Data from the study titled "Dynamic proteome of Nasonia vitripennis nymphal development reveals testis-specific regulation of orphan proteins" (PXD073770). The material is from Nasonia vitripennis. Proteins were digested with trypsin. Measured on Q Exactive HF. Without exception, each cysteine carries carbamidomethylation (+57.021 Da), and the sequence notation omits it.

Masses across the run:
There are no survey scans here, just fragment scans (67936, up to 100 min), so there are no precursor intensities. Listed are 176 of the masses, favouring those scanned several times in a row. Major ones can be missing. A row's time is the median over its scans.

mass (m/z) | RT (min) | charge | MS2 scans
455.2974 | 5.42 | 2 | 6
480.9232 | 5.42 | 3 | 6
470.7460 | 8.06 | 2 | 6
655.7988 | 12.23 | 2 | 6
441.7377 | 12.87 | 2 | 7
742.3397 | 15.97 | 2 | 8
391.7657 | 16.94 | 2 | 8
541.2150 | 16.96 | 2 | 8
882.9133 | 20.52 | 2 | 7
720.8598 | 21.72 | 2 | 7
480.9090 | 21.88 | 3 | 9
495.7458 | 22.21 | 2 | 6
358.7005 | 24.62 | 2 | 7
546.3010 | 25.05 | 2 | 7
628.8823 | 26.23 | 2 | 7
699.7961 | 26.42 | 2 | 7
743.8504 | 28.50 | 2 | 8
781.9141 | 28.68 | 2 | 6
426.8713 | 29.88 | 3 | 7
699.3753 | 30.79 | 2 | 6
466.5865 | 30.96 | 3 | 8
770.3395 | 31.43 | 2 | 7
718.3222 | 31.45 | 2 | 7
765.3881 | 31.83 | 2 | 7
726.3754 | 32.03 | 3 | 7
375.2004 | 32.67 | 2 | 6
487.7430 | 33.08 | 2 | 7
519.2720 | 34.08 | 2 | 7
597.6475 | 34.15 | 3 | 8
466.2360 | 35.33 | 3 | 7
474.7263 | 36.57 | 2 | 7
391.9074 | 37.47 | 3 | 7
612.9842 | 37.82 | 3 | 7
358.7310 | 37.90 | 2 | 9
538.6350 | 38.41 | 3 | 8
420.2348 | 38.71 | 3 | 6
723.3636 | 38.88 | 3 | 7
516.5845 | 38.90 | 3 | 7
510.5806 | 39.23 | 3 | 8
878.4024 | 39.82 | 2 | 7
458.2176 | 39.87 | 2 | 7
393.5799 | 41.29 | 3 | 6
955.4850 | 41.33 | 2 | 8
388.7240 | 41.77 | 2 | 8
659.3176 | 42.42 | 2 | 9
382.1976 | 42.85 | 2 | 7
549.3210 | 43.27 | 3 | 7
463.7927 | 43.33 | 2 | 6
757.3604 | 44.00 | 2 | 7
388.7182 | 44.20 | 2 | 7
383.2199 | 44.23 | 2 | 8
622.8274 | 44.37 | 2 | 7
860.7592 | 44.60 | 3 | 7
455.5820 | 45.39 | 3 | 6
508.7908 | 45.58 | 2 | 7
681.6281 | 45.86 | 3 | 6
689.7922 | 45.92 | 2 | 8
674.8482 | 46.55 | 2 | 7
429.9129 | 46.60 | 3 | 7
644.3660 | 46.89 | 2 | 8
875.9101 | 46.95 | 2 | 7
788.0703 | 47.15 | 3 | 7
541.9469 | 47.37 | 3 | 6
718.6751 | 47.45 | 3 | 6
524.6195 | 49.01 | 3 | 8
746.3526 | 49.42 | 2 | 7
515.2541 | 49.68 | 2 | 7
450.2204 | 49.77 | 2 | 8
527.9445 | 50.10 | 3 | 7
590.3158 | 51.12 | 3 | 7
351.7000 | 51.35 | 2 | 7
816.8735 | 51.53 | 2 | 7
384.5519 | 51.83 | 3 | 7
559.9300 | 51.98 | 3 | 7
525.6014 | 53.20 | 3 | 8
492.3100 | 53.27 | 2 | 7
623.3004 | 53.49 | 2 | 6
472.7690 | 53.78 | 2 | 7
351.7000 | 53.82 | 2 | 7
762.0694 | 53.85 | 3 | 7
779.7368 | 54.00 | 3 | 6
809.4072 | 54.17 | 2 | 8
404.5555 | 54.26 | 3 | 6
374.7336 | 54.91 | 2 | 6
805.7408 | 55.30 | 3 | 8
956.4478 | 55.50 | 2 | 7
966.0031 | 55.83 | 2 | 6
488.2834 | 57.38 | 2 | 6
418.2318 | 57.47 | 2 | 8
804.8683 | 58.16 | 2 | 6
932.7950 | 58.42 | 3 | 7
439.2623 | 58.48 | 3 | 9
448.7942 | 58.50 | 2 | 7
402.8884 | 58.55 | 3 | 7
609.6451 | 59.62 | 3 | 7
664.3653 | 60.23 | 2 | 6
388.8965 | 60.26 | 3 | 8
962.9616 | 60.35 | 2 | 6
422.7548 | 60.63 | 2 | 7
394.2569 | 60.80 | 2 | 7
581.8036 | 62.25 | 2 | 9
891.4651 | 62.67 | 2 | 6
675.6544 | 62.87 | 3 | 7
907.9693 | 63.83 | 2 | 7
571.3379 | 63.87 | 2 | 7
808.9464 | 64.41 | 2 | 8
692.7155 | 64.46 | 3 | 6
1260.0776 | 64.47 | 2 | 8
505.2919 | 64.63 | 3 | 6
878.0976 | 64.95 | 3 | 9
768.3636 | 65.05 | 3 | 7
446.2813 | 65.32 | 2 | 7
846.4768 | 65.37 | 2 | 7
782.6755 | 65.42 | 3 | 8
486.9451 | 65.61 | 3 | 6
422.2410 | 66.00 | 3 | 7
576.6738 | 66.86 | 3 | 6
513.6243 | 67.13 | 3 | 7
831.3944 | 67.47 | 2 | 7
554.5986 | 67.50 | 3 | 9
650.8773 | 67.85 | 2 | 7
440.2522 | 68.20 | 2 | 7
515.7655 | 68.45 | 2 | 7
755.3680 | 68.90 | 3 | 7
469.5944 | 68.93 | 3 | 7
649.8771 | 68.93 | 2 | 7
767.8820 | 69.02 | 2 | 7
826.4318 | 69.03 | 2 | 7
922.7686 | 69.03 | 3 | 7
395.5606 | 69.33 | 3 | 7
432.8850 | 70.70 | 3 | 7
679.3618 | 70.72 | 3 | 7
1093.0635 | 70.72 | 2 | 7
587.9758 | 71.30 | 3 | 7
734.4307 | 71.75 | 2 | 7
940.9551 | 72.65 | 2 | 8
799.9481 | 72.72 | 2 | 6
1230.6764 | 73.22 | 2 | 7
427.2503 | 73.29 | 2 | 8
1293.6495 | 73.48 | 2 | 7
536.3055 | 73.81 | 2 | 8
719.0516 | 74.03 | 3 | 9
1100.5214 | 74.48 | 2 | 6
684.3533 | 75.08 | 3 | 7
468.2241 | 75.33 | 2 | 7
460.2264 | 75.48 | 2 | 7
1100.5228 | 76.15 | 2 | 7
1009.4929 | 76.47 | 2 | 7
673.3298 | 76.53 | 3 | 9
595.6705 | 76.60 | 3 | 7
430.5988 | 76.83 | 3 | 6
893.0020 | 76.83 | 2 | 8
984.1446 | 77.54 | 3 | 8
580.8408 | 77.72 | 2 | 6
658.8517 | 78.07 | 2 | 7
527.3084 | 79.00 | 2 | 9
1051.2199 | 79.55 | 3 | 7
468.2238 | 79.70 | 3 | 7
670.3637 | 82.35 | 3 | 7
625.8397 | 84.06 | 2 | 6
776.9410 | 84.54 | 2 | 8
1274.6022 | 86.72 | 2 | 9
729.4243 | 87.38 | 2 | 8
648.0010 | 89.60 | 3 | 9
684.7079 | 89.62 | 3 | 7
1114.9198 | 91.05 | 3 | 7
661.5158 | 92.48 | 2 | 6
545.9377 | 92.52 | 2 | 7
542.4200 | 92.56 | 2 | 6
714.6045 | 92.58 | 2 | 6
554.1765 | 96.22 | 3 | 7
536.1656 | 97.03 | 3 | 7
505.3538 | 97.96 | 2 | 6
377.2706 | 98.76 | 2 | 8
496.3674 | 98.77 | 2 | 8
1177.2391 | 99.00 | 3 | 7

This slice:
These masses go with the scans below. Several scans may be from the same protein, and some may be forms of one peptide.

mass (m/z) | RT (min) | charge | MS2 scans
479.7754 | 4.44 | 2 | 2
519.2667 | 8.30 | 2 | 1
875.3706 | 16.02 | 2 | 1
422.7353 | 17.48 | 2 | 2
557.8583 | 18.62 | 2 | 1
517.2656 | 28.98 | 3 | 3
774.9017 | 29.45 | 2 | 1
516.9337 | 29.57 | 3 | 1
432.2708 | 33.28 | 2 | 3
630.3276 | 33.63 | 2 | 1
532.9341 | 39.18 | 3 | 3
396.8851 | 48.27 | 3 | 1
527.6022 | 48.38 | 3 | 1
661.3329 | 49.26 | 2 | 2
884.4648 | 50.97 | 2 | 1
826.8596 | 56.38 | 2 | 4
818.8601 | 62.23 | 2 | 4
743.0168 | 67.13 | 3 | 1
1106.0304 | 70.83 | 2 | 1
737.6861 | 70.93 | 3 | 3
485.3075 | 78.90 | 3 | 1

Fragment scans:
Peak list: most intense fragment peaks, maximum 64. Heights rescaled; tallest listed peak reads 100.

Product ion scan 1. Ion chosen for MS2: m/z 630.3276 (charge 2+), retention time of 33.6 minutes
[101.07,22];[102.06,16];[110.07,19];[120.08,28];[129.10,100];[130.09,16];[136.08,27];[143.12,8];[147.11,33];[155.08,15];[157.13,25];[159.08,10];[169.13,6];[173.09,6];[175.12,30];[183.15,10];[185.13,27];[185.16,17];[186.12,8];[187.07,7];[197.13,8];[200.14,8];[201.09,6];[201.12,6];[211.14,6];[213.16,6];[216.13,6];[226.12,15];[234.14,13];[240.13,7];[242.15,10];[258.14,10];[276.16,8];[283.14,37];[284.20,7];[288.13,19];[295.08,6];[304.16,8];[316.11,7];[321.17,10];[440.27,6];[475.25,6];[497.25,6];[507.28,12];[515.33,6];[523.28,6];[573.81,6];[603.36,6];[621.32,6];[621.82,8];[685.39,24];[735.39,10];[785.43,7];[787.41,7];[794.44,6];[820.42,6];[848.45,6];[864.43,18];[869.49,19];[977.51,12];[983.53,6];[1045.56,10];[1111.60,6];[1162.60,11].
Peptide: PGQLEEVSVSSK (firm, 99%)
From: peptide-methionine (S)-S-oxide reductase (A0A7M7Q0Q4)
Annotation: 101.07 [Q immonium]; 102.06 [E immonium]; 129.10 [y1-H2O]; 130.09 [y1-NH3]; 147.11 [y1]; 155.08 [b2]; 216.13 [y2-H2O]; 234.14 [y2]; 283.14 [b3]; 321.17 [y3]; 507.28 [y5]; 621.32 [precursor-H2O^2]; 621.82 [precursor-NH3^2]; 735.39 [y7]; 864.43 [y8]; 977.51 [y9]; 1162.60 [y11]

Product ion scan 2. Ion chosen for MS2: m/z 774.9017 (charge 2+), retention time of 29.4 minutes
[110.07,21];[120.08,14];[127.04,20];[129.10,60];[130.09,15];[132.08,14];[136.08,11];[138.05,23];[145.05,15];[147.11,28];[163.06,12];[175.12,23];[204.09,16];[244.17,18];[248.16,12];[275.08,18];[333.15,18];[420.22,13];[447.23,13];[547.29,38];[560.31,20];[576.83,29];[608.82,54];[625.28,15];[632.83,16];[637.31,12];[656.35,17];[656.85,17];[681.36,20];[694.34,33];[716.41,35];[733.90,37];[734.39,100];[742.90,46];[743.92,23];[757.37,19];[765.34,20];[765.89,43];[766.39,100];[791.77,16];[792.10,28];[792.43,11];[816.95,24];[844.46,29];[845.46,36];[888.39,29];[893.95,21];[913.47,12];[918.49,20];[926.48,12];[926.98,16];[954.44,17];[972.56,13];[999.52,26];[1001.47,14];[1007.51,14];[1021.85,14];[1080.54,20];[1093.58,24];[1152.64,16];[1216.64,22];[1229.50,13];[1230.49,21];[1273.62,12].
Peptide: QGFPM(ox)KQGVLTNGR (firm, 99%)
From: 40S ribosomal protein S6 (100118087, A0A7M7G153)
Annotation: 120.08 [F immonium]; 175.12 [y1]; 333.15 [b3]; 447.23 [y4]; 560.31 [y5]; 576.83 [y11-CH4SO^2]; 608.82 [y11^2]; 716.41 [y7]; 742.90 [precursor-CH4SO^2]; 765.89 [precursor-H2O^2]; 766.39 [precursor-NH3^2]; 844.46 [y8]; 972.56 [y9]; 1152.64 [y11-CH4SO]; 1216.64 [y11]

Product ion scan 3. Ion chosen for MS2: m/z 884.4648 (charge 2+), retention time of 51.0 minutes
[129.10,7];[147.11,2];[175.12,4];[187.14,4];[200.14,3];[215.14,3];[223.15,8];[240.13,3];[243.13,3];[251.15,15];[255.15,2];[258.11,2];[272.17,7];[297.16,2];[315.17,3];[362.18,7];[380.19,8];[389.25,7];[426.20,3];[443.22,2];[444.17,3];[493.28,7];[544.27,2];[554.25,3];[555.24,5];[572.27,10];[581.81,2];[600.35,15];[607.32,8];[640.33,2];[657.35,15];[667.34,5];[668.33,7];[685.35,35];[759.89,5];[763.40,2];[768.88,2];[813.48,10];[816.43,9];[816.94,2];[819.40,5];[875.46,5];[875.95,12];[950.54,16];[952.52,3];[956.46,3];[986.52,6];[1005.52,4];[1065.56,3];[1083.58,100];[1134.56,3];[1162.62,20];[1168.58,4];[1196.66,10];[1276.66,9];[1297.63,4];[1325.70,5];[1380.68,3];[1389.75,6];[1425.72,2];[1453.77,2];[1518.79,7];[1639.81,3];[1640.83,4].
Peptide: KGEQEIPGLTDTNIPR (firm, 99%)
From: 40S ribosomal protein S6 (100118087, A0A7M7G153)
Annotation: 175.12 [y1]; 187.14 [int(LT-CO)]; 215.14 [int(LT)]; 243.13 [int(EI)]; 255.15 [y2-NH3]; 258.11 [int(EQ)]; 272.17 [y2]; 297.16 [b3-H2O]; 315.17 [b3]; 426.20 [b4-NH3]; 443.22 [b4]; 444.17 [int(GEQE)]; 544.27 [a5]; 554.25 [b5-H2O]; 555.24 [b5-NH3]; 572.27 [b5]; 600.35 [y5]; 657.35 [a6]; 667.34 [b6-H2O]; 668.33 [b6-NH3]; 685.35 [b6]; 816.43 [y7]; 875.46 [precursor-H2O^2]; 875.95 [precursor-NH3^2]; 986.52 [y9]; 1065.56 [y10-H2O]; 1083.58 [y10]; 1168.58 [b11]; 1196.66 [y11]; 1325.70 [y12]; 1453.77 [y13]
Further peaks fit a co-eluting peptide: HLEINPDHPVIDTLR (2+), giving 251.15 [b2]; 380.19 [b3]; 389.25 [y3]; 493.28 [b4]; 607.32 [b5]; 813.48 [y7]; 819.40 [b7]; 950.54 [y8]; 956.46 [b8]; 1162.62 [y10]; 1276.66 [y11]; 1380.68 [b12]; 1389.75 [y12]; 1518.79 [y13]

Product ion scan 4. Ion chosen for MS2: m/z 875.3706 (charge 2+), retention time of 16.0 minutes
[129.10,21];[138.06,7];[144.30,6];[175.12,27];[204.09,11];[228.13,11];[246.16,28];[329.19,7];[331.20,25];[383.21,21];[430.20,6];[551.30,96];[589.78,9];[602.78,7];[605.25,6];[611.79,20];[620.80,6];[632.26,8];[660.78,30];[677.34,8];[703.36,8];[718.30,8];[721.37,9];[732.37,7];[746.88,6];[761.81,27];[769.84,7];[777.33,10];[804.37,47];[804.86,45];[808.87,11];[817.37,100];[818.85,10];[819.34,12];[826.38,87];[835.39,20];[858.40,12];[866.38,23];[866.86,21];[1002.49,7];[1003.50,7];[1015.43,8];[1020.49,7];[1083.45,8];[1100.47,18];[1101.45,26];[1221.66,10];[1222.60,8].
Peptide: none found

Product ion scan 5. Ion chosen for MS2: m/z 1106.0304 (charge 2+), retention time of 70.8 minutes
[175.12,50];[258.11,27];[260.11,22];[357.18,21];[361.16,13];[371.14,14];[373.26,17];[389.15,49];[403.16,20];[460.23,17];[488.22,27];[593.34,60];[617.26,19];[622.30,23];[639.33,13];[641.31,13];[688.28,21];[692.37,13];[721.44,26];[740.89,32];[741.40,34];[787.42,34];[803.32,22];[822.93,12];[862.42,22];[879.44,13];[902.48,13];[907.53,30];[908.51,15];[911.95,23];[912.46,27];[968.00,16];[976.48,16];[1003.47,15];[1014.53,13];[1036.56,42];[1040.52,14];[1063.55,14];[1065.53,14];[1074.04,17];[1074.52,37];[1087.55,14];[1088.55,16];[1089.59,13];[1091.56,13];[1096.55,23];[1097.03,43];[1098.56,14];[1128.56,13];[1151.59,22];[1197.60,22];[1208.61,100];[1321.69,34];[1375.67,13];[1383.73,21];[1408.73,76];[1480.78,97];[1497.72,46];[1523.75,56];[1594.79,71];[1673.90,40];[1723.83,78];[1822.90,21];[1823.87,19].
Peptide: MGAEVEADSLGDEWKGYVVR (good, 90%)
From: 40S ribosomal protein S6 (100118087, A0A7M7G153)
Annotation: 175.12 [y1]; 258.11 [int(GAE)]; 260.11 [b3]; 357.18 [int(GAEV)]; 361.16 [a4]; 371.14 [b4-H2O]; 373.26 [y3]; 389.15 [b4]; 488.22 [b5]; 593.34 [y5]; 617.26 [b6]; 688.28 [b7]; 721.44 [y6]; 803.32 [b8]; 862.42 [y15^2]; 907.53 [y7]; 911.95 [y16^2]; 976.48 [y17^2]; 1003.47 [y18-NH3^2]; 1036.56 [y8]; 1040.52 [y19^2]; 1097.03 [precursor-H2O^2]; 1151.59 [y9]; 1208.61 [y10]; 1321.69 [y11]; 1408.73 [y12]; 1523.75 [y13]; 1594.79 [y14]; 1723.83 [y15]; 1822.90 [y16]

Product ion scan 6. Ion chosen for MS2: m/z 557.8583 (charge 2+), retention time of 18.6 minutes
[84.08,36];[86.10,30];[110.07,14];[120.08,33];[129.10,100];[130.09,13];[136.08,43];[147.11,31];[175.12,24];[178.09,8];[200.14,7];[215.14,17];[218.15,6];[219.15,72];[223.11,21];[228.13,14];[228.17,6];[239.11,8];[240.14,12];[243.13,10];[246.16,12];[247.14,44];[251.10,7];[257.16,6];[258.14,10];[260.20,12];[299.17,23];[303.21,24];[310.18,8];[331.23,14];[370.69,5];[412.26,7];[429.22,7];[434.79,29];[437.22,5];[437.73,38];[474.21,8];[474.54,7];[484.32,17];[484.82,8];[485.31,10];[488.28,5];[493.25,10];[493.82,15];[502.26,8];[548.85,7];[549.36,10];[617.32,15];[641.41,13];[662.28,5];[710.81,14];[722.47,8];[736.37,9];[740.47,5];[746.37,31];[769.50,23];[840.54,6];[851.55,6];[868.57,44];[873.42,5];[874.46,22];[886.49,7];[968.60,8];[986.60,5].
Peptide: FVVKRPIQK (firm, 99%)
From: 40S ribosomal protein S6 (100118087, A0A7M7G153)
Annotation: 84.08 [K-NH3 immonium]; 86.10 [L/I immonium]; 120.08 [F immonium]; 129.10 [y1-H2O]; 130.09 [y1-NH3]; 147.11 [y1]; 219.15 [a2]; 247.14 [b2]; 257.16 [y2-H2O]; 258.14 [y2-NH3]; 412.26 [b7-NH3^2]; 434.79 [y7^2]; 484.32 [y8^2]; 485.31 [y4]; 548.85 [precursor-H2O^2]; 641.41 [y5]; 769.50 [y6]; 840.54 [b7]; 851.55 [y7-NH3]; 868.57 [y7]; 968.60 [b8]

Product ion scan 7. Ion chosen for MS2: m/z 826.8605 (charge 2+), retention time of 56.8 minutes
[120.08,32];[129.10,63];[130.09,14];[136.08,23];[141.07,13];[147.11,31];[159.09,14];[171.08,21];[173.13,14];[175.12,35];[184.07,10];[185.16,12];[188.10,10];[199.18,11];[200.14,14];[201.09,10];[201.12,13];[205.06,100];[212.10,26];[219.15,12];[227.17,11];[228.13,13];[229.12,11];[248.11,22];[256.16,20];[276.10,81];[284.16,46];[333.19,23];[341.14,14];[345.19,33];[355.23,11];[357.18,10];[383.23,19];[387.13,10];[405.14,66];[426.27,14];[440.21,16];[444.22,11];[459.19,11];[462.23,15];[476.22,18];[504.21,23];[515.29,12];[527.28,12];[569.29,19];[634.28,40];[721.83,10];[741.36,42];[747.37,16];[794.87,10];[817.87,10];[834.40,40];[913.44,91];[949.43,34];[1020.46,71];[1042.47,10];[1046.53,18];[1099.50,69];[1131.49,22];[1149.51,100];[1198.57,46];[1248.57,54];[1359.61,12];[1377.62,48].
Peptide: M(ox)GAEVEADSLGDEWK (firm, 99%)
From: 40S ribosomal protein S6 (100118087, A0A7M7G153)
Annotation: 129.10 [y1-H2O]; 130.09 [y1-NH3]; 141.07 [b2-CH4SO]; 147.11 [y1]; 159.09 [W immonium]; 173.13 [int(SL-CO)]; 201.09 [int(AE)]; 201.12 [int(SL)]; 205.06 [b2]; 212.10 [b3-CH4SO]; 229.12 [int(EV)]; 248.11 [a3]; 276.10 [b3]; 333.19 [y2]; 341.14 [b4-CH4SO]; 357.18 [int(GAEV)]; 387.13 [b4-H2O]; 405.14 [b4]; 444.22 [y3-H2O]; 462.23 [y3]; 476.22 [a5]; 504.21 [b5]; 634.28 [y5]; 747.37 [y6]; 834.40 [y7]; 949.43 [y8]; 1020.46 [y9]; 1131.49 [y10-H2O]; 1149.51 [y10]; 1248.57 [y11]; 1359.61 [y12-H2O]; 1377.62 [y12]

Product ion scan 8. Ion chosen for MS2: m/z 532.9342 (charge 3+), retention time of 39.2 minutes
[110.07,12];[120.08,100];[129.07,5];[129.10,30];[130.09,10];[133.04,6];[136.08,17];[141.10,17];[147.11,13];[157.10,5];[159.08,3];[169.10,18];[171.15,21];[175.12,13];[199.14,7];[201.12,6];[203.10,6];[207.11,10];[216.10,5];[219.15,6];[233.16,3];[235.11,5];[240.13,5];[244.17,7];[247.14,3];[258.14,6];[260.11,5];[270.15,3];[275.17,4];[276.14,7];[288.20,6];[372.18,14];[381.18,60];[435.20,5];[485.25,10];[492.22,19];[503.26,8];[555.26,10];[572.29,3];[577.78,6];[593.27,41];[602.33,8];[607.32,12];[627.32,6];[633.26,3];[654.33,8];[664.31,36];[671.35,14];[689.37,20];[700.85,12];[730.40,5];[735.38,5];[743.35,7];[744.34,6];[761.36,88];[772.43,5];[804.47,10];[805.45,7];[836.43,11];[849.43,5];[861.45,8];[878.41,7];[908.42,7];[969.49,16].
Peptide: M(ox)KLNVSFPATGCQK (firm, 99%)
From: 40S ribosomal protein S6 (100118087, A0A7M7G153)
Annotation: 120.08 [F immonium]; 129.10 [y1-H2O]; 130.09 [y1-NH3]; 133.04 [C(cam) immonium]; 141.10 [int(PA-CO)]; 147.11 [y1]; 159.08 [int(TG)]; 169.10 [int(PA)]; 207.11 [int(SF-CO)]; 235.11 [int(SF)]; 258.14 [y2-NH3]; 270.15 [int(PAT)]; 275.17 [y2]; 276.14 [b2]; 372.18 [y7-H2O^2]; 381.18 [y7^2]; 435.20 [y3]; 485.25 [b4-H2O]; 492.22 [y4]; 503.26 [b4]; 593.27 [y5]; 602.33 [b5]; 664.31 [y6]; 671.35 [b6-H2O]; 689.37 [b6]; 743.35 [y7-H2O]; 761.36 [y7]; 772.43 [b7-CH4SO]; 836.43 [b7]; 908.42 [y8]

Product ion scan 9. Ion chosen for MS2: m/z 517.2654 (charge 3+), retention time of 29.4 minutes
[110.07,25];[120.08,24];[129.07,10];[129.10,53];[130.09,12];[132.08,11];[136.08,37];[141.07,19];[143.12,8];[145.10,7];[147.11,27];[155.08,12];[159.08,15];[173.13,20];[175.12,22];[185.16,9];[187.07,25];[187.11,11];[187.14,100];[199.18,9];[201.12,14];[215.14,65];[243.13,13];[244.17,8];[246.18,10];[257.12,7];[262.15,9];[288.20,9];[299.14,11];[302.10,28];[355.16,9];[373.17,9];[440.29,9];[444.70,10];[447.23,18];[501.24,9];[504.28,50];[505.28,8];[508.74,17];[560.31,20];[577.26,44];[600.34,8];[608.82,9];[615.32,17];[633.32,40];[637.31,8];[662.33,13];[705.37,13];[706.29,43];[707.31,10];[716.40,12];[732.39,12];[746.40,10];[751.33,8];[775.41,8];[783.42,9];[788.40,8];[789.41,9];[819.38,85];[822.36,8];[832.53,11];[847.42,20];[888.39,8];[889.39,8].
Relative to scan 2, the neutral mass is about 0.99 Da heavier. The peaks in common include that scan's y1, y4, y5, y7 and y11^2.
Peptide: Q(deam)GFPM(ox)KQGVLTNGR (tentative, 50%)
From: 40S ribosomal protein S6 (100118087, A0A7M7G153), if the peptide is right
Annotation: 120.08 [F immonium]; 159.08 [a2]; 175.12 [y1]; 187.07 [b2]; 447.23 [y4]; 560.31 [y5]; 608.82 [y11^2]; 716.40 [y7]

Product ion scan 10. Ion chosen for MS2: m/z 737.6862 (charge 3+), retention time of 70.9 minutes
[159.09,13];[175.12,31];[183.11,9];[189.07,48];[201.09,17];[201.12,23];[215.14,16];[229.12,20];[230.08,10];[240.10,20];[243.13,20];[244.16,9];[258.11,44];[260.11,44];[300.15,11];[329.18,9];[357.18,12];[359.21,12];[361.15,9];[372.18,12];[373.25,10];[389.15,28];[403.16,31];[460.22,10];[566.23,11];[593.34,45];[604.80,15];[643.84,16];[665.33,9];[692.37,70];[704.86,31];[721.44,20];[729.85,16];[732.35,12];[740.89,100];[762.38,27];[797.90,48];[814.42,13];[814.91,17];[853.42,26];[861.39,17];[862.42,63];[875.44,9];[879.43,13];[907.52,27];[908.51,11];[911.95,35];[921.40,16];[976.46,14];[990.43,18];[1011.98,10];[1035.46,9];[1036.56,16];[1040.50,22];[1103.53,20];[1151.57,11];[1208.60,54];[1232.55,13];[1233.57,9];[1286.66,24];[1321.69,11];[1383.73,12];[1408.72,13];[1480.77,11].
The same neutral mass as scan 5, at another charge and at about the same time. Recurring here: scan 5's y9, y10, y11, y12, y15^2, y16^2, y17^2 and y19^2.
Peptide: MGAEVEADSLGDEWKGYVVR (firm, 99%)
From: 40S ribosomal protein S6 (100118087, A0A7M7G153)
Annotation: 159.09 [W immonium]; 175.12 [y1]; 183.11 [int(SL-H2O)]; 189.07 [b2]; 201.09 [int(AE)]; 201.12 [int(SL)]; 229.12 [int(EV)]; 240.10 [int(GAE-H2O)]; 258.11 [int(GAE)]; 260.11 [b3]; 300.15 [int(AEV)]; 357.18 [int(GAEV)]; 361.15 [a4]; 373.25 [y3]; 389.15 [b4]; 593.34 [y5]; 604.80 [y10^2]; 704.86 [y12^2]; 721.44 [y6]; 762.38 [y13^2]; 797.90 [y14^2]; 853.42 [y15-H2O^2]; 862.42 [y15^2]; 907.52 [y7]; 911.95 [y16^2]; 976.46 [y17^2]; 1011.98 [y18^2]; 1036.56 [y8]; 1040.50 [y19^2]; 1151.57 [y9]; 1208.60 [y10]; 1321.69 [y11]; 1408.72 [y12]

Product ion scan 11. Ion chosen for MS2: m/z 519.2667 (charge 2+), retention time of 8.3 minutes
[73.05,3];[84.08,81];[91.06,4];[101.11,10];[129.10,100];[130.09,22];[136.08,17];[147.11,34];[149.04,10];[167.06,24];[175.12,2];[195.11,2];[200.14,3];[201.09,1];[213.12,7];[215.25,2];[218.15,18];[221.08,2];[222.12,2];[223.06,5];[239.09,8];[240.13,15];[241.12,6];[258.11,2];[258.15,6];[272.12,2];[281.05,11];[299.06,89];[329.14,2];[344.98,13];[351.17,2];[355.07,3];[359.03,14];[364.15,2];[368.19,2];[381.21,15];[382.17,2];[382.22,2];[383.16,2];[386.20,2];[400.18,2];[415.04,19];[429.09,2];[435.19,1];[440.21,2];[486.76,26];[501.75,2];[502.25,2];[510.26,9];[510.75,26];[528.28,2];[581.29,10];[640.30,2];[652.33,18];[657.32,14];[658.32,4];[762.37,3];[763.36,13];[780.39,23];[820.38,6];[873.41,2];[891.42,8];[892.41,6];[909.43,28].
Peptide: KEQAAEYAK (firm, 99%)
From: 40S ribosomal protein S6 (100118087, A0A7M7G153)
Annotation: 84.08 [K-NH3 immonium]; 101.11 [a1]; 129.10 [y1-H2O]; 130.09 [y1-NH3]; 136.08 [Y immonium]; 147.11 [y1]; 200.14 [y2-H2O]; 201.09 [int(AE)]; 218.15 [y2]; 240.13 [b2-H2O]; 241.12 [b2-NH3]; 258.11 [int(EQ)]; 258.15 [b2]; 272.12 [int(AAE)]; 329.14 [int(EQA)]; 364.15 [int(AEY)]; 368.19 [b3-H2O]; 381.21 [y3]; 386.20 [b3]; 400.18 [int(EQAA)]; 440.21 [b4-NH3]; 510.26 [y4]; 510.75 [precursor-NH3^2]; 528.28 [b5]; 581.29 [y5]; 640.30 [b6-NH3]; 652.33 [y6]; 657.32 [b6]; 762.37 [y7-H2O]; 763.36 [y7-NH3]; 780.39 [y7]; 820.38 [b7]; 873.41 [b8-H2O]; 891.42 [b8]; 892.41 [y8-NH3]; 909.43 [y8]

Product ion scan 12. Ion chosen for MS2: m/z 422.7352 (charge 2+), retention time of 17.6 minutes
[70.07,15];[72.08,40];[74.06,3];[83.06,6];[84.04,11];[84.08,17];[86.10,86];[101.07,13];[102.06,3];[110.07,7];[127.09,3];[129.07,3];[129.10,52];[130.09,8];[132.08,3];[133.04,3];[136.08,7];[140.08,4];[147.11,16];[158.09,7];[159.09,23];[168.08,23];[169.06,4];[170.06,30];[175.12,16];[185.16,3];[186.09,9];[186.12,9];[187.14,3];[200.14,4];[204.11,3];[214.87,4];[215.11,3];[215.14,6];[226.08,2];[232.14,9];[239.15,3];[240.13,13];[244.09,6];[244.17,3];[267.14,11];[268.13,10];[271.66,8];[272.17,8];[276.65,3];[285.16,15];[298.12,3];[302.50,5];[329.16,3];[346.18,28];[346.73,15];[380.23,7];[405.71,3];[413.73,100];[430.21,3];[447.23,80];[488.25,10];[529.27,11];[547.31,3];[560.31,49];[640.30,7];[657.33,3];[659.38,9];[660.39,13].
Compared with scan 2, the neutral mass is about 704.33 Da lighter. Recurring here: scan 2's y1, y4 and y5.
Peptide: QGVLTNGR (firm, 99%)
From: 40S ribosomal protein S6 (100118087, A0A7M7G153)
Annotation: 72.08 [V immonium]; 74.06 [T immonium]; 84.04 [Q-NH3 immonium]; 86.10 [L/I immonium]; 101.07 [a1]; 158.09 [a2]; 168.08 [b2-H2O]; 169.06 [b2-NH3]; 175.12 [y1]; 186.09 [b2]; 187.14 [int(LT-CO)]; 215.11 [y2-NH3]; 215.14 [int(LT)]; 232.14 [y2]; 267.14 [b3-H2O]; 268.13 [b3-NH3]; 271.66 [y5-H2O^2]; 285.16 [b3]; 329.16 [y3-NH3]; 346.18 [y3]; 380.23 [b4-H2O]; 413.73 [precursor-H2O^2]; 430.21 [y4-NH3]; 447.23 [y4]; 560.31 [y5]; 659.38 [y6]

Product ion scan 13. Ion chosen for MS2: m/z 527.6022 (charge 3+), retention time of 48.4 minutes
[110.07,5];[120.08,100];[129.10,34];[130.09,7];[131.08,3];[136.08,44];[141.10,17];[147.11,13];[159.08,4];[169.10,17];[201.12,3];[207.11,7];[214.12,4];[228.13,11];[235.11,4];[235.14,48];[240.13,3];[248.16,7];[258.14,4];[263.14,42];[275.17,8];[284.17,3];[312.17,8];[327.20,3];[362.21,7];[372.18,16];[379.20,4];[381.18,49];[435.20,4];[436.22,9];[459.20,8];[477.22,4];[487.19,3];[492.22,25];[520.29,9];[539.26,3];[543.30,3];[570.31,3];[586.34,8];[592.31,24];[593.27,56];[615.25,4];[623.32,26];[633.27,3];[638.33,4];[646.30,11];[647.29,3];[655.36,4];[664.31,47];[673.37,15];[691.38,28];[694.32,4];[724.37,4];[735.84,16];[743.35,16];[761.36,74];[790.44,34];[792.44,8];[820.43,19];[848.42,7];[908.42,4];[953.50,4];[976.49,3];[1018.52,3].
Relative to scan 8, this peptide measures about 16.00 Da lighter. Shared peaks include scan 8's y2, y3, y4, y5, y6, y7, y7^2 and y8. Moved by the same mass: scan 8's b5 to 586.34, b6 to 673.37, b7 to 820.43.
Peptide: MKLNVSFPATGCQK (firm, 99%)
From: 40S ribosomal protein S6 (100118087, A0A7M7G153)
Annotation: 120.08 [F immonium]; 129.10 [y1-H2O]; 130.09 [y1-NH3]; 131.08 [int(TG-CO)]; 141.10 [int(PA-CO)]; 147.11 [y1]; 159.08 [int(TG)]; 169.10 [int(PA)]; 207.11 [int(SF-CO)]; 214.12 [int(NV)]; 228.13 [int(LN)]; 235.11 [int(SF)]; 258.14 [y2-NH3]; 275.17 [y2]; 327.20 [int(LNV)]; 372.18 [y7-H2O^2]; 381.18 [y7^2]; 435.20 [y3]; 487.19 [int(PATGC)]; 492.22 [y4]; 586.34 [b5]; 593.27 [y5]; 615.25 [int(PATGCQ)]; 646.30 [y6-H2O]; 655.36 [b6-H2O]; 664.31 [y6]; 673.37 [b6]; 743.35 [y7-H2O]; 761.36 [y7]; 792.44 [a7]; 820.43 [b7]; 908.42 [y8]
Further peaks fit a co-eluting peptide: VYVVGVGMTK (2+), giving 248.16 [y2]; 263.14 [b2]; 362.21 [b3]; 436.22 [y4]; 592.31 [y6]; 691.38 [y7]; 790.44 [y8]; 953.50 [y9]

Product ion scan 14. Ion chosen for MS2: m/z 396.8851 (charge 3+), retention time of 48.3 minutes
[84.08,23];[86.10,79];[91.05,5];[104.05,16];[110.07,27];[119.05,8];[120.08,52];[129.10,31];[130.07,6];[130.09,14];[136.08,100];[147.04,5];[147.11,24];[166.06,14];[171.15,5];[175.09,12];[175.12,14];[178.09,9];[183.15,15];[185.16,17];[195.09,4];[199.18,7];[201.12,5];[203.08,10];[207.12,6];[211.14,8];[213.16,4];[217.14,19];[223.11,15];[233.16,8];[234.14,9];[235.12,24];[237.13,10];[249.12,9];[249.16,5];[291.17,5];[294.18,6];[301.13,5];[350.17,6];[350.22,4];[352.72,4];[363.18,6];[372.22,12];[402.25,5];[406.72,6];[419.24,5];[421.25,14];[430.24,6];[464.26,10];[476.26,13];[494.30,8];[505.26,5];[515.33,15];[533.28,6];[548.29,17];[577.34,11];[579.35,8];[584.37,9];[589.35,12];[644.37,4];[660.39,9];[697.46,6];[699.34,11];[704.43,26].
Peptide: YSPHPISLFK (firm, 99%)
From: Signal transducer and activator of transcription (100121885, A0A7M7QWY5)
Annotation: 84.08 [K-NH3 immonium]; 86.10 [L/I immonium]; 110.07 [H immonium]; 120.08 [F immonium]; 129.10 [y1-H2O]; 130.09 [y1-NH3]; 136.08 [Y immonium]; 147.11 [y1]; 183.15 [int(PI-CO)]; 201.12 [int(IS)]; 207.12 [int(PH-CO)]; 211.14 [int(PI)]; 223.11 [a2]; 235.12 [int(PH)]; 294.18 [y2]; 352.72 [y6^2]; 421.25 [y7^2]; 494.30 [y4]; 704.43 [y6]

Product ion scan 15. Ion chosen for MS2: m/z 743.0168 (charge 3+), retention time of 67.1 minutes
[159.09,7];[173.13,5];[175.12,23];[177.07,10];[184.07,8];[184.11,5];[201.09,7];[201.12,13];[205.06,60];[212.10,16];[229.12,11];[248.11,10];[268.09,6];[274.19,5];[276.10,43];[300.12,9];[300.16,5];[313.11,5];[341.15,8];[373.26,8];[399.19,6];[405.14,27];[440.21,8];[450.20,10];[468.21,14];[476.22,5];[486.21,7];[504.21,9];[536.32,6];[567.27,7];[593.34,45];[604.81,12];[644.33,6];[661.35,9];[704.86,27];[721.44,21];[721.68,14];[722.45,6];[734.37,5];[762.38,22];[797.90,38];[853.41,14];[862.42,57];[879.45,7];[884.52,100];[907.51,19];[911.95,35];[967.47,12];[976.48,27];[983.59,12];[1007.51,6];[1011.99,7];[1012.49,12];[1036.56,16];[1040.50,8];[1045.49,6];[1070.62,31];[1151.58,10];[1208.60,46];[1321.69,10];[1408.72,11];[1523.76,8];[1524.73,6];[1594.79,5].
Against scan 5, this peptide measures about 15.98 Da heavier. Shared peaks include that scan's y11, y12, y13, y14, y15^2, y16^2, y17^2 and y19^2.
Peptide: M(ox)GAEVEADSLGDEWKGYVVR (firm, 99%)
From: 40S ribosomal protein S6 (100118087, A0A7M7G153)
Annotation: 159.09 [W immonium]; 173.13 [int(SL-CO)]; 175.12 [y1]; 177.07 [a2]; 201.09 [int(AE)]; 201.12 [int(SL)]; 205.06 [b2]; 212.10 [b3-CH4SO]; 229.12 [int(EV)]; 248.11 [a3]; 274.19 [y2]; 276.10 [b3]; 300.16 [int(AEV)]; 341.15 [b4-CH4SO]; 373.26 [y3]; 405.14 [b4]; 440.21 [b5-CH4SO]; 476.22 [a5]; 504.21 [b5]; 536.32 [y4]; 593.34 [y5]; 604.81 [y10^2]; 661.35 [y11^2]; 704.86 [y12^2]; 721.44 [y6]; 721.68 [precursor-CH4SO^3]; 762.38 [y13^2]; 797.90 [y14^2]; 853.41 [y15-H2O^2]; 862.42 [y15^2]; 907.51 [y7]; 911.95 [y16^2]; 967.47 [y17-H2O^2]; 976.48 [y17^2]; 1011.99 [y18^2]; 1012.49 [y18^2 13C]; 1036.56 [y8]; 1040.50 [y19^2]; 1151.58 [y9]; 1208.60 [y10]; 1321.69 [y11]; 1408.72 [y12]; 1523.76 [y13]; 1594.79 [y14]

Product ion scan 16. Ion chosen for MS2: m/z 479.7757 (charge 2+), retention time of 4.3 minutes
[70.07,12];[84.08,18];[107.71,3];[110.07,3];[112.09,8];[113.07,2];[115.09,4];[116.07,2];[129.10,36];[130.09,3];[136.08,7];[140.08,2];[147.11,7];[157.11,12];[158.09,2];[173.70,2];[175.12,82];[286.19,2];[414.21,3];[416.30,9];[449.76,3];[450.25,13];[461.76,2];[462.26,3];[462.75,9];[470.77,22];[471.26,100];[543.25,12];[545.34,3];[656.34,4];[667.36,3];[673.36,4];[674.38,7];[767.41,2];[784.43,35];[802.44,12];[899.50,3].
Peptide: RQEEIKR (firm, 98%)
From: 40S ribosomal protein S6 (100118087, A0A7M7G153)
Annotation: 84.08 [K-NH3 immonium]; 112.09 [R-NH3 immonium]; 157.11 [y1-H2O]; 158.09 [y1-NH3]; 175.12 [y1]; 286.19 [y2-NH3]; 414.21 [b3]; 416.30 [y3]; 470.77 [precursor-H2O^2]; 471.26 [precursor-NH3^2]; 543.25 [b4]; 545.34 [y4]; 656.34 [b5]; 674.38 [y5]; 767.41 [b6-NH3]; 784.43 [b6]; 802.44 [y6]

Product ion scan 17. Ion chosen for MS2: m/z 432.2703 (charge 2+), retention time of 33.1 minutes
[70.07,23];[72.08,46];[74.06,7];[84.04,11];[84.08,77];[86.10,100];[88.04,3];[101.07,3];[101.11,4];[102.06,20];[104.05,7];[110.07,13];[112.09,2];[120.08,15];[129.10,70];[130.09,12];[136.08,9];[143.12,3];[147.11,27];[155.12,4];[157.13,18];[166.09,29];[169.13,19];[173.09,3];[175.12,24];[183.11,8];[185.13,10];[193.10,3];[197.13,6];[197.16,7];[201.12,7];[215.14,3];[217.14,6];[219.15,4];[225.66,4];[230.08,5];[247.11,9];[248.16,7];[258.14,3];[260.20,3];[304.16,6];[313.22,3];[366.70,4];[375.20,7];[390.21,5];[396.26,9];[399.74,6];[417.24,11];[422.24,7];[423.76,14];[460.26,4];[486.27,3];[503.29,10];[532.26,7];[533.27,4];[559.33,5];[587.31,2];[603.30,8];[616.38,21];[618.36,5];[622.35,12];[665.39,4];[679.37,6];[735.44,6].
Peptide: KLFNLTK (firm, 99%)
From: 40S ribosomal protein S6 (100118087, A0A7M7G153)
Annotation: 74.06 [T immonium]; 84.08 [K-NH3 immonium]; 86.10 [L/I immonium]; 101.11 [a1]; 120.08 [F immonium]; 129.10 [y1-H2O]; 130.09 [y1-NH3]; 147.11 [y1]; 248.16 [y2]; 375.20 [int(LFN)]; 423.76 [precursor-NH3^2]; 486.27 [b4-NH3]; 503.29 [b4]; 616.38 [b5]; 622.35 [y5]

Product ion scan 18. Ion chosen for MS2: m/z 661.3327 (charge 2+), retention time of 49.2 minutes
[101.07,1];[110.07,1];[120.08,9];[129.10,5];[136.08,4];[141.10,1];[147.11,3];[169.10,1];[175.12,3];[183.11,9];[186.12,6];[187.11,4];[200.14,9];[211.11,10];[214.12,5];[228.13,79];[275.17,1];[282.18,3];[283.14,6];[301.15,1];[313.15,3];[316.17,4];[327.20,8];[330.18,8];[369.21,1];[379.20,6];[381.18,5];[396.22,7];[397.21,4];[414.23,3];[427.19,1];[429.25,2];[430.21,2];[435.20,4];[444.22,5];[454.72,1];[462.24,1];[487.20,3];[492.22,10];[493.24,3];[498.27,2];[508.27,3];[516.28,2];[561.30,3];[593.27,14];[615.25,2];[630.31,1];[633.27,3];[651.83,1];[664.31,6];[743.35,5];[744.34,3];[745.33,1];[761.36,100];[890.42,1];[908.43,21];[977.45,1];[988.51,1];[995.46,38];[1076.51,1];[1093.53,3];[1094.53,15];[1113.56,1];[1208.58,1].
Relative to scan 13, the neutral mass is about 259.13 Da lighter. Shared peaks include that scan's y2, y3, y4, y5, y6, y7, y7^2 and y8. Moved by the same mass: scan 13's b5 to 327.20 (b3 here), b6 to 414.23 (b4 here), b7 to 561.30 (b5 here).
Peptide: LNVSFPATGCQK (firm, 99%)
From: 40S ribosomal protein S6 (100118087, A0A7M7G153)
Annotation: 101.07 [Q immonium]; 120.08 [F immonium]; 129.10 [y1-H2O]; 141.10 [int(PA-CO)]; 147.11 [y1]; 169.10 [int(PA)]; 186.12 [int(NV-CO)]; 187.11 [int(VS)]; 200.14 [a2]; 211.11 [b2-NH3]; 214.12 [int(NV)]; 228.13 [b2]; 275.17 [y2]; 283.14 [int(NVS-H2O)]; 301.15 [int(NVS)]; 316.17 [int(FPA)]; 327.20 [b3]; 381.18 [y7^2]; 396.22 [b4-H2O]; 397.21 [b4-NH3]; 414.23 [b4]; 435.20 [y3]; 454.72 [y8^2]; 487.20 [int(PATGC)]; 492.22 [y4]; 561.30 [b5]; 593.27 [y5]; 664.31 [y6]; 743.35 [y7-H2O]; 744.34 [y7-NH3]; 761.36 [y7]; 890.42 [y8-H2O]; 908.43 [y8]; 977.45 [y9-H2O]; 995.46 [y9]; 1094.53 [y10]; 1208.58 [y11]

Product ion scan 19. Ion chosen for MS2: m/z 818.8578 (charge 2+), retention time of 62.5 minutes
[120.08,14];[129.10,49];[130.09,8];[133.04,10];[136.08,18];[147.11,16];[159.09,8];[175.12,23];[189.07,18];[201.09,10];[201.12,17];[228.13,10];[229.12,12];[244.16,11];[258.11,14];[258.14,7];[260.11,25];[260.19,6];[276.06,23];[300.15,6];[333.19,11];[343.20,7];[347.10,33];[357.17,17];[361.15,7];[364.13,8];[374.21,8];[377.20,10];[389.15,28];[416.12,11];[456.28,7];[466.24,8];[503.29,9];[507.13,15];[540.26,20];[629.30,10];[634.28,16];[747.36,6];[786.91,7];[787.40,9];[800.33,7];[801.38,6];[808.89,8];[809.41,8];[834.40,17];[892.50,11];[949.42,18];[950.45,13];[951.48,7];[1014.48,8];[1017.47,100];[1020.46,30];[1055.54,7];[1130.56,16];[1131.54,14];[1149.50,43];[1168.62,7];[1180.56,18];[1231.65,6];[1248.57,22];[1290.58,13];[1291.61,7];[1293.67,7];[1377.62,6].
Compared with scan 7, this peptide measures about 16.01 Da lighter. Shared peaks include scan 7's y5, y6, y7, y8, y9, y10, y11 and y12. Moved by the same mass: scan 7's b4 to 389.15.
Peptide: MGAEVEADSLGDEWK (firm, 99%)
From: 40S ribosomal protein S6 (100118087, A0A7M7G153)
Annotation: 129.10 [y1-H2O]; 130.09 [y1-NH3]; 147.11 [y1]; 159.09 [W immonium]; 189.07 [b2]; 258.11 [int(GAE)]; 258.14 [int(SLG)]; 260.11 [b3]; 300.15 [int(AEV)]; 333.19 [y2]; 357.17 [int(GAEV)]; 361.15 [a4]; 389.15 [b4]; 634.28 [y5]; 747.36 [y6]; 834.40 [y7]; 949.42 [y8]; 1020.46 [y9]; 1149.50 [y10]; 1248.57 [y11]; 1377.62 [y12]
Further peaks fit a co-eluting peptide: CDACLPYQYGFSR (2+), giving 175.12 [y1]; 276.06 [b2]; 347.10 [b3]; 466.24 [y4]; 507.13 [b4]; 629.30 [y5]; 1017.47 [y8]; 1130.56 [y9]; 1290.58 [y10]

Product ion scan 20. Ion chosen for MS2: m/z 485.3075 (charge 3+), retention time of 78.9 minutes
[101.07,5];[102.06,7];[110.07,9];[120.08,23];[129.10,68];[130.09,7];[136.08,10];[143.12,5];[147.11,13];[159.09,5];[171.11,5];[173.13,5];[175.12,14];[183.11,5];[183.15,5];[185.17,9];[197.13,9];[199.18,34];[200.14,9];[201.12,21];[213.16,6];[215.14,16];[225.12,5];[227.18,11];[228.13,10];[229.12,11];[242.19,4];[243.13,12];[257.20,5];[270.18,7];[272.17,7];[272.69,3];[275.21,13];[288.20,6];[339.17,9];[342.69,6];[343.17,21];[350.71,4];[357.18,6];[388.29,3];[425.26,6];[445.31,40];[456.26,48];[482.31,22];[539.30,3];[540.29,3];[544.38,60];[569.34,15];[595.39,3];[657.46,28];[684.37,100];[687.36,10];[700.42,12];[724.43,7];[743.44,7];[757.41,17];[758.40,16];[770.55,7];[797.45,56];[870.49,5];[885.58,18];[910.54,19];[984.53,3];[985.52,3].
Peptide: RADLIDLLVGLKK (firm, 99%)
From: Cytochrome P450 (100118363, A0A7M6UGE1)
Annotation: 129.10 [y1-H2O]; 130.09 [y1-NH3]; 143.12 [int(GL-CO)]; 147.11 [y1]; 171.11 [int(GL)]; 185.17 [int(LV-CO)]; 199.18 [int(LI-CO)]; 201.12 [int(DL-CO)]; 213.16 [int(LV)]; 227.18 [int(LI)]; 229.12 [int(DL)]; 242.19 [int(LK)]; 257.20 [y2-H2O]; 270.18 [int(LVG)]; 272.69 [y5^2]; 275.21 [y2]; 342.69 [b6^2]; 343.17 [b3]; 388.29 [y3]; 445.31 [y4]; 456.26 [b4]; 544.38 [y5]; 569.34 [b5]; 657.46 [y6]; 684.37 [b6]; 770.55 [y7]; 797.45 [b7]; 885.58 [y8]; 910.54 [b8]

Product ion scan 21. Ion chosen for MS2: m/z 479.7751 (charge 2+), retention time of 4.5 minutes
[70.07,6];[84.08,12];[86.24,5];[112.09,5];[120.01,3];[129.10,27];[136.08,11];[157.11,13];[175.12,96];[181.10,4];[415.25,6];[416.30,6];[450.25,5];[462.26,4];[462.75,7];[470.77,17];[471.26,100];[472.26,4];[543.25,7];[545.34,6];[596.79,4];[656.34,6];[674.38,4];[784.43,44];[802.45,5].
The same precursor as scan 16 and at about the same time. Shared peaks include scan 16's b4, b5, b6, y1, y3, y4, y5 and y6.
Peptide: RQEEIKR (good, 90%); else RQEEKLR (speculative, 10%)
Another sequence also explains some of the peaks.
From: 40S ribosomal protein S6 (100118087, A0A7M7G153)
Annotation, assuming the first: 84.08 [K-NH3 immonium]; 112.09 [R-NH3 immonium]; 157.11 [y1-H2O]; 175.12 [y1]; 416.30 [y3]; 470.77 [precursor-H2O^2]; 471.26 [precursor-NH3^2]; 543.25 [b4]; 545.34 [y4]; 656.34 [b5]; 674.38 [y5]; 784.43 [b6]; 802.45 [y6]

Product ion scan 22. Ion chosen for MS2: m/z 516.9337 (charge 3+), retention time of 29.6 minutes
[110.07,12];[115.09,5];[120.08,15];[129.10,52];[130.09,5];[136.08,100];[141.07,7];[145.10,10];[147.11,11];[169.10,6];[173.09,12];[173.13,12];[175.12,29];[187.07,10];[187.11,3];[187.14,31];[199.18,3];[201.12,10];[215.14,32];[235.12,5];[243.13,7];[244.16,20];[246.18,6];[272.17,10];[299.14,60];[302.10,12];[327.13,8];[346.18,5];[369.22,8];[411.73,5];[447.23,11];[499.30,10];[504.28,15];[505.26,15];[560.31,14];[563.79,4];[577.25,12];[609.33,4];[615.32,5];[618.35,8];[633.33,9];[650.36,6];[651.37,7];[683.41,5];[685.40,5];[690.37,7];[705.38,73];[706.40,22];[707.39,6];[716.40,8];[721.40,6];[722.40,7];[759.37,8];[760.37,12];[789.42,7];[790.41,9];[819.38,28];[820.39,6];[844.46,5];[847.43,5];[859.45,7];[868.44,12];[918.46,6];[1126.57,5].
The same neutral mass as scan 2, in a different charge state and at about the same time. Recurring here: that scan's y1, y4, y5, y7 and y8.
Peptide: QGFPM(ox)KQGVLTNGR (good, 90%)
From: 40S ribosomal protein S6 (100118087, A0A7M7G153)
Annotation: 120.08 [F immonium]; 175.12 [y1]; 346.18 [y3]; 447.23 [y4]; 560.31 [y5]; 577.25 [b5]; 716.40 [y7]; 844.46 [y8]

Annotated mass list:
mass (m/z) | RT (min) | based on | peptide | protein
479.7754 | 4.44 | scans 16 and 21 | RQEEIKR | 40S ribosomal protein S6 (A0A7M7G153)
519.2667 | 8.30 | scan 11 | KEQAAEYAK | 40S ribosomal protein S6 (A0A7M7G153)
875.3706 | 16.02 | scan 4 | unlabelled | -
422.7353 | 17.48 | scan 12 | QGVLTNGR | 40S ribosomal protein S6 (A0A7M7G153)
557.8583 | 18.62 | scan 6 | FVVKRPIQK | 40S ribosomal protein S6 (A0A7M7G153)
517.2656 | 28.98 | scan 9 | Q(deam)GFPM(ox)KQGVLTNGR (uncertain) | 40S ribosomal protein S6 (A0A7M7G153), if the peptide is right
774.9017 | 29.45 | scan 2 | QGFPM(ox)KQGVLTNGR | 40S ribosomal protein S6 (A0A7M7G153)
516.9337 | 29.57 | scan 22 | QGFPM(ox)KQGVLTNGR | 40S ribosomal protein S6 (A0A7M7G153)
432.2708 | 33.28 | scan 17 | KLFNLTK | 40S ribosomal protein S6 (A0A7M7G153)
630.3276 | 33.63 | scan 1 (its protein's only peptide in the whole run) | PGQLEEVSVSSK | peptide-methionine (S)-S-oxide reductase (A0A7M7Q0Q4) (rests on one peptide)
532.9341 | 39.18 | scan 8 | M(ox)KLNVSFPATGCQK | 40S ribosomal protein S6 (A0A7M7G153)
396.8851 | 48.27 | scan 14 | YSPHPISLFK | Signal transducer and activator of transcription (A0A7M7QWY5)
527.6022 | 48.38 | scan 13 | MKLNVSFPATGCQK | 40S ribosomal protein S6 (A0A7M7G153)
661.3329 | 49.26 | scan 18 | LNVSFPATGCQK | 40S ribosomal protein S6 (A0A7M7G153)
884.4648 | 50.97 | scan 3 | KGEQEIPGLTDTNIPR | 40S ribosomal protein S6 (A0A7M7G153)
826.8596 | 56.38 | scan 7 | M(ox)GAEVEADSLGDEWK | 40S ribosomal protein S6 (A0A7M7G153)
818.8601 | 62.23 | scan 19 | MGAEVEADSLGDEWK | 40S ribosomal protein S6 (A0A7M7G153)
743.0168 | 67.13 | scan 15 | M(ox)GAEVEADSLGDEWKGYVVR | 40S ribosomal protein S6 (A0A7M7G153)
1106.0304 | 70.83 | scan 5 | MGAEVEADSLGDEWKGYVVR | 40S ribosomal protein S6 (A0A7M7G153)
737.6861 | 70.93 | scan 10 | MGAEVEADSLGDEWKGYVVR | 40S ribosomal protein S6 (A0A7M7G153)
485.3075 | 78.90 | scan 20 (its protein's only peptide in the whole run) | RADLIDLLVGLKK | Cytochrome P450 (A0A7M6UGE1) (rests on one peptide)

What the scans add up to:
- Scans 2, 3, 5, 6, 7, 8, 10, 11, 12, 13, 15, 16, 17, 18, 19, 21 and 22: 11 peptides of 40S ribosomal protein S6 (100118087, A0A7M7G153). These scans cover residues 1-14, 32-51, 59-72, 116-131, 143-149, 156-164, 203-211 and 224-230 of its 251 residues. Scan 9 may belong here too.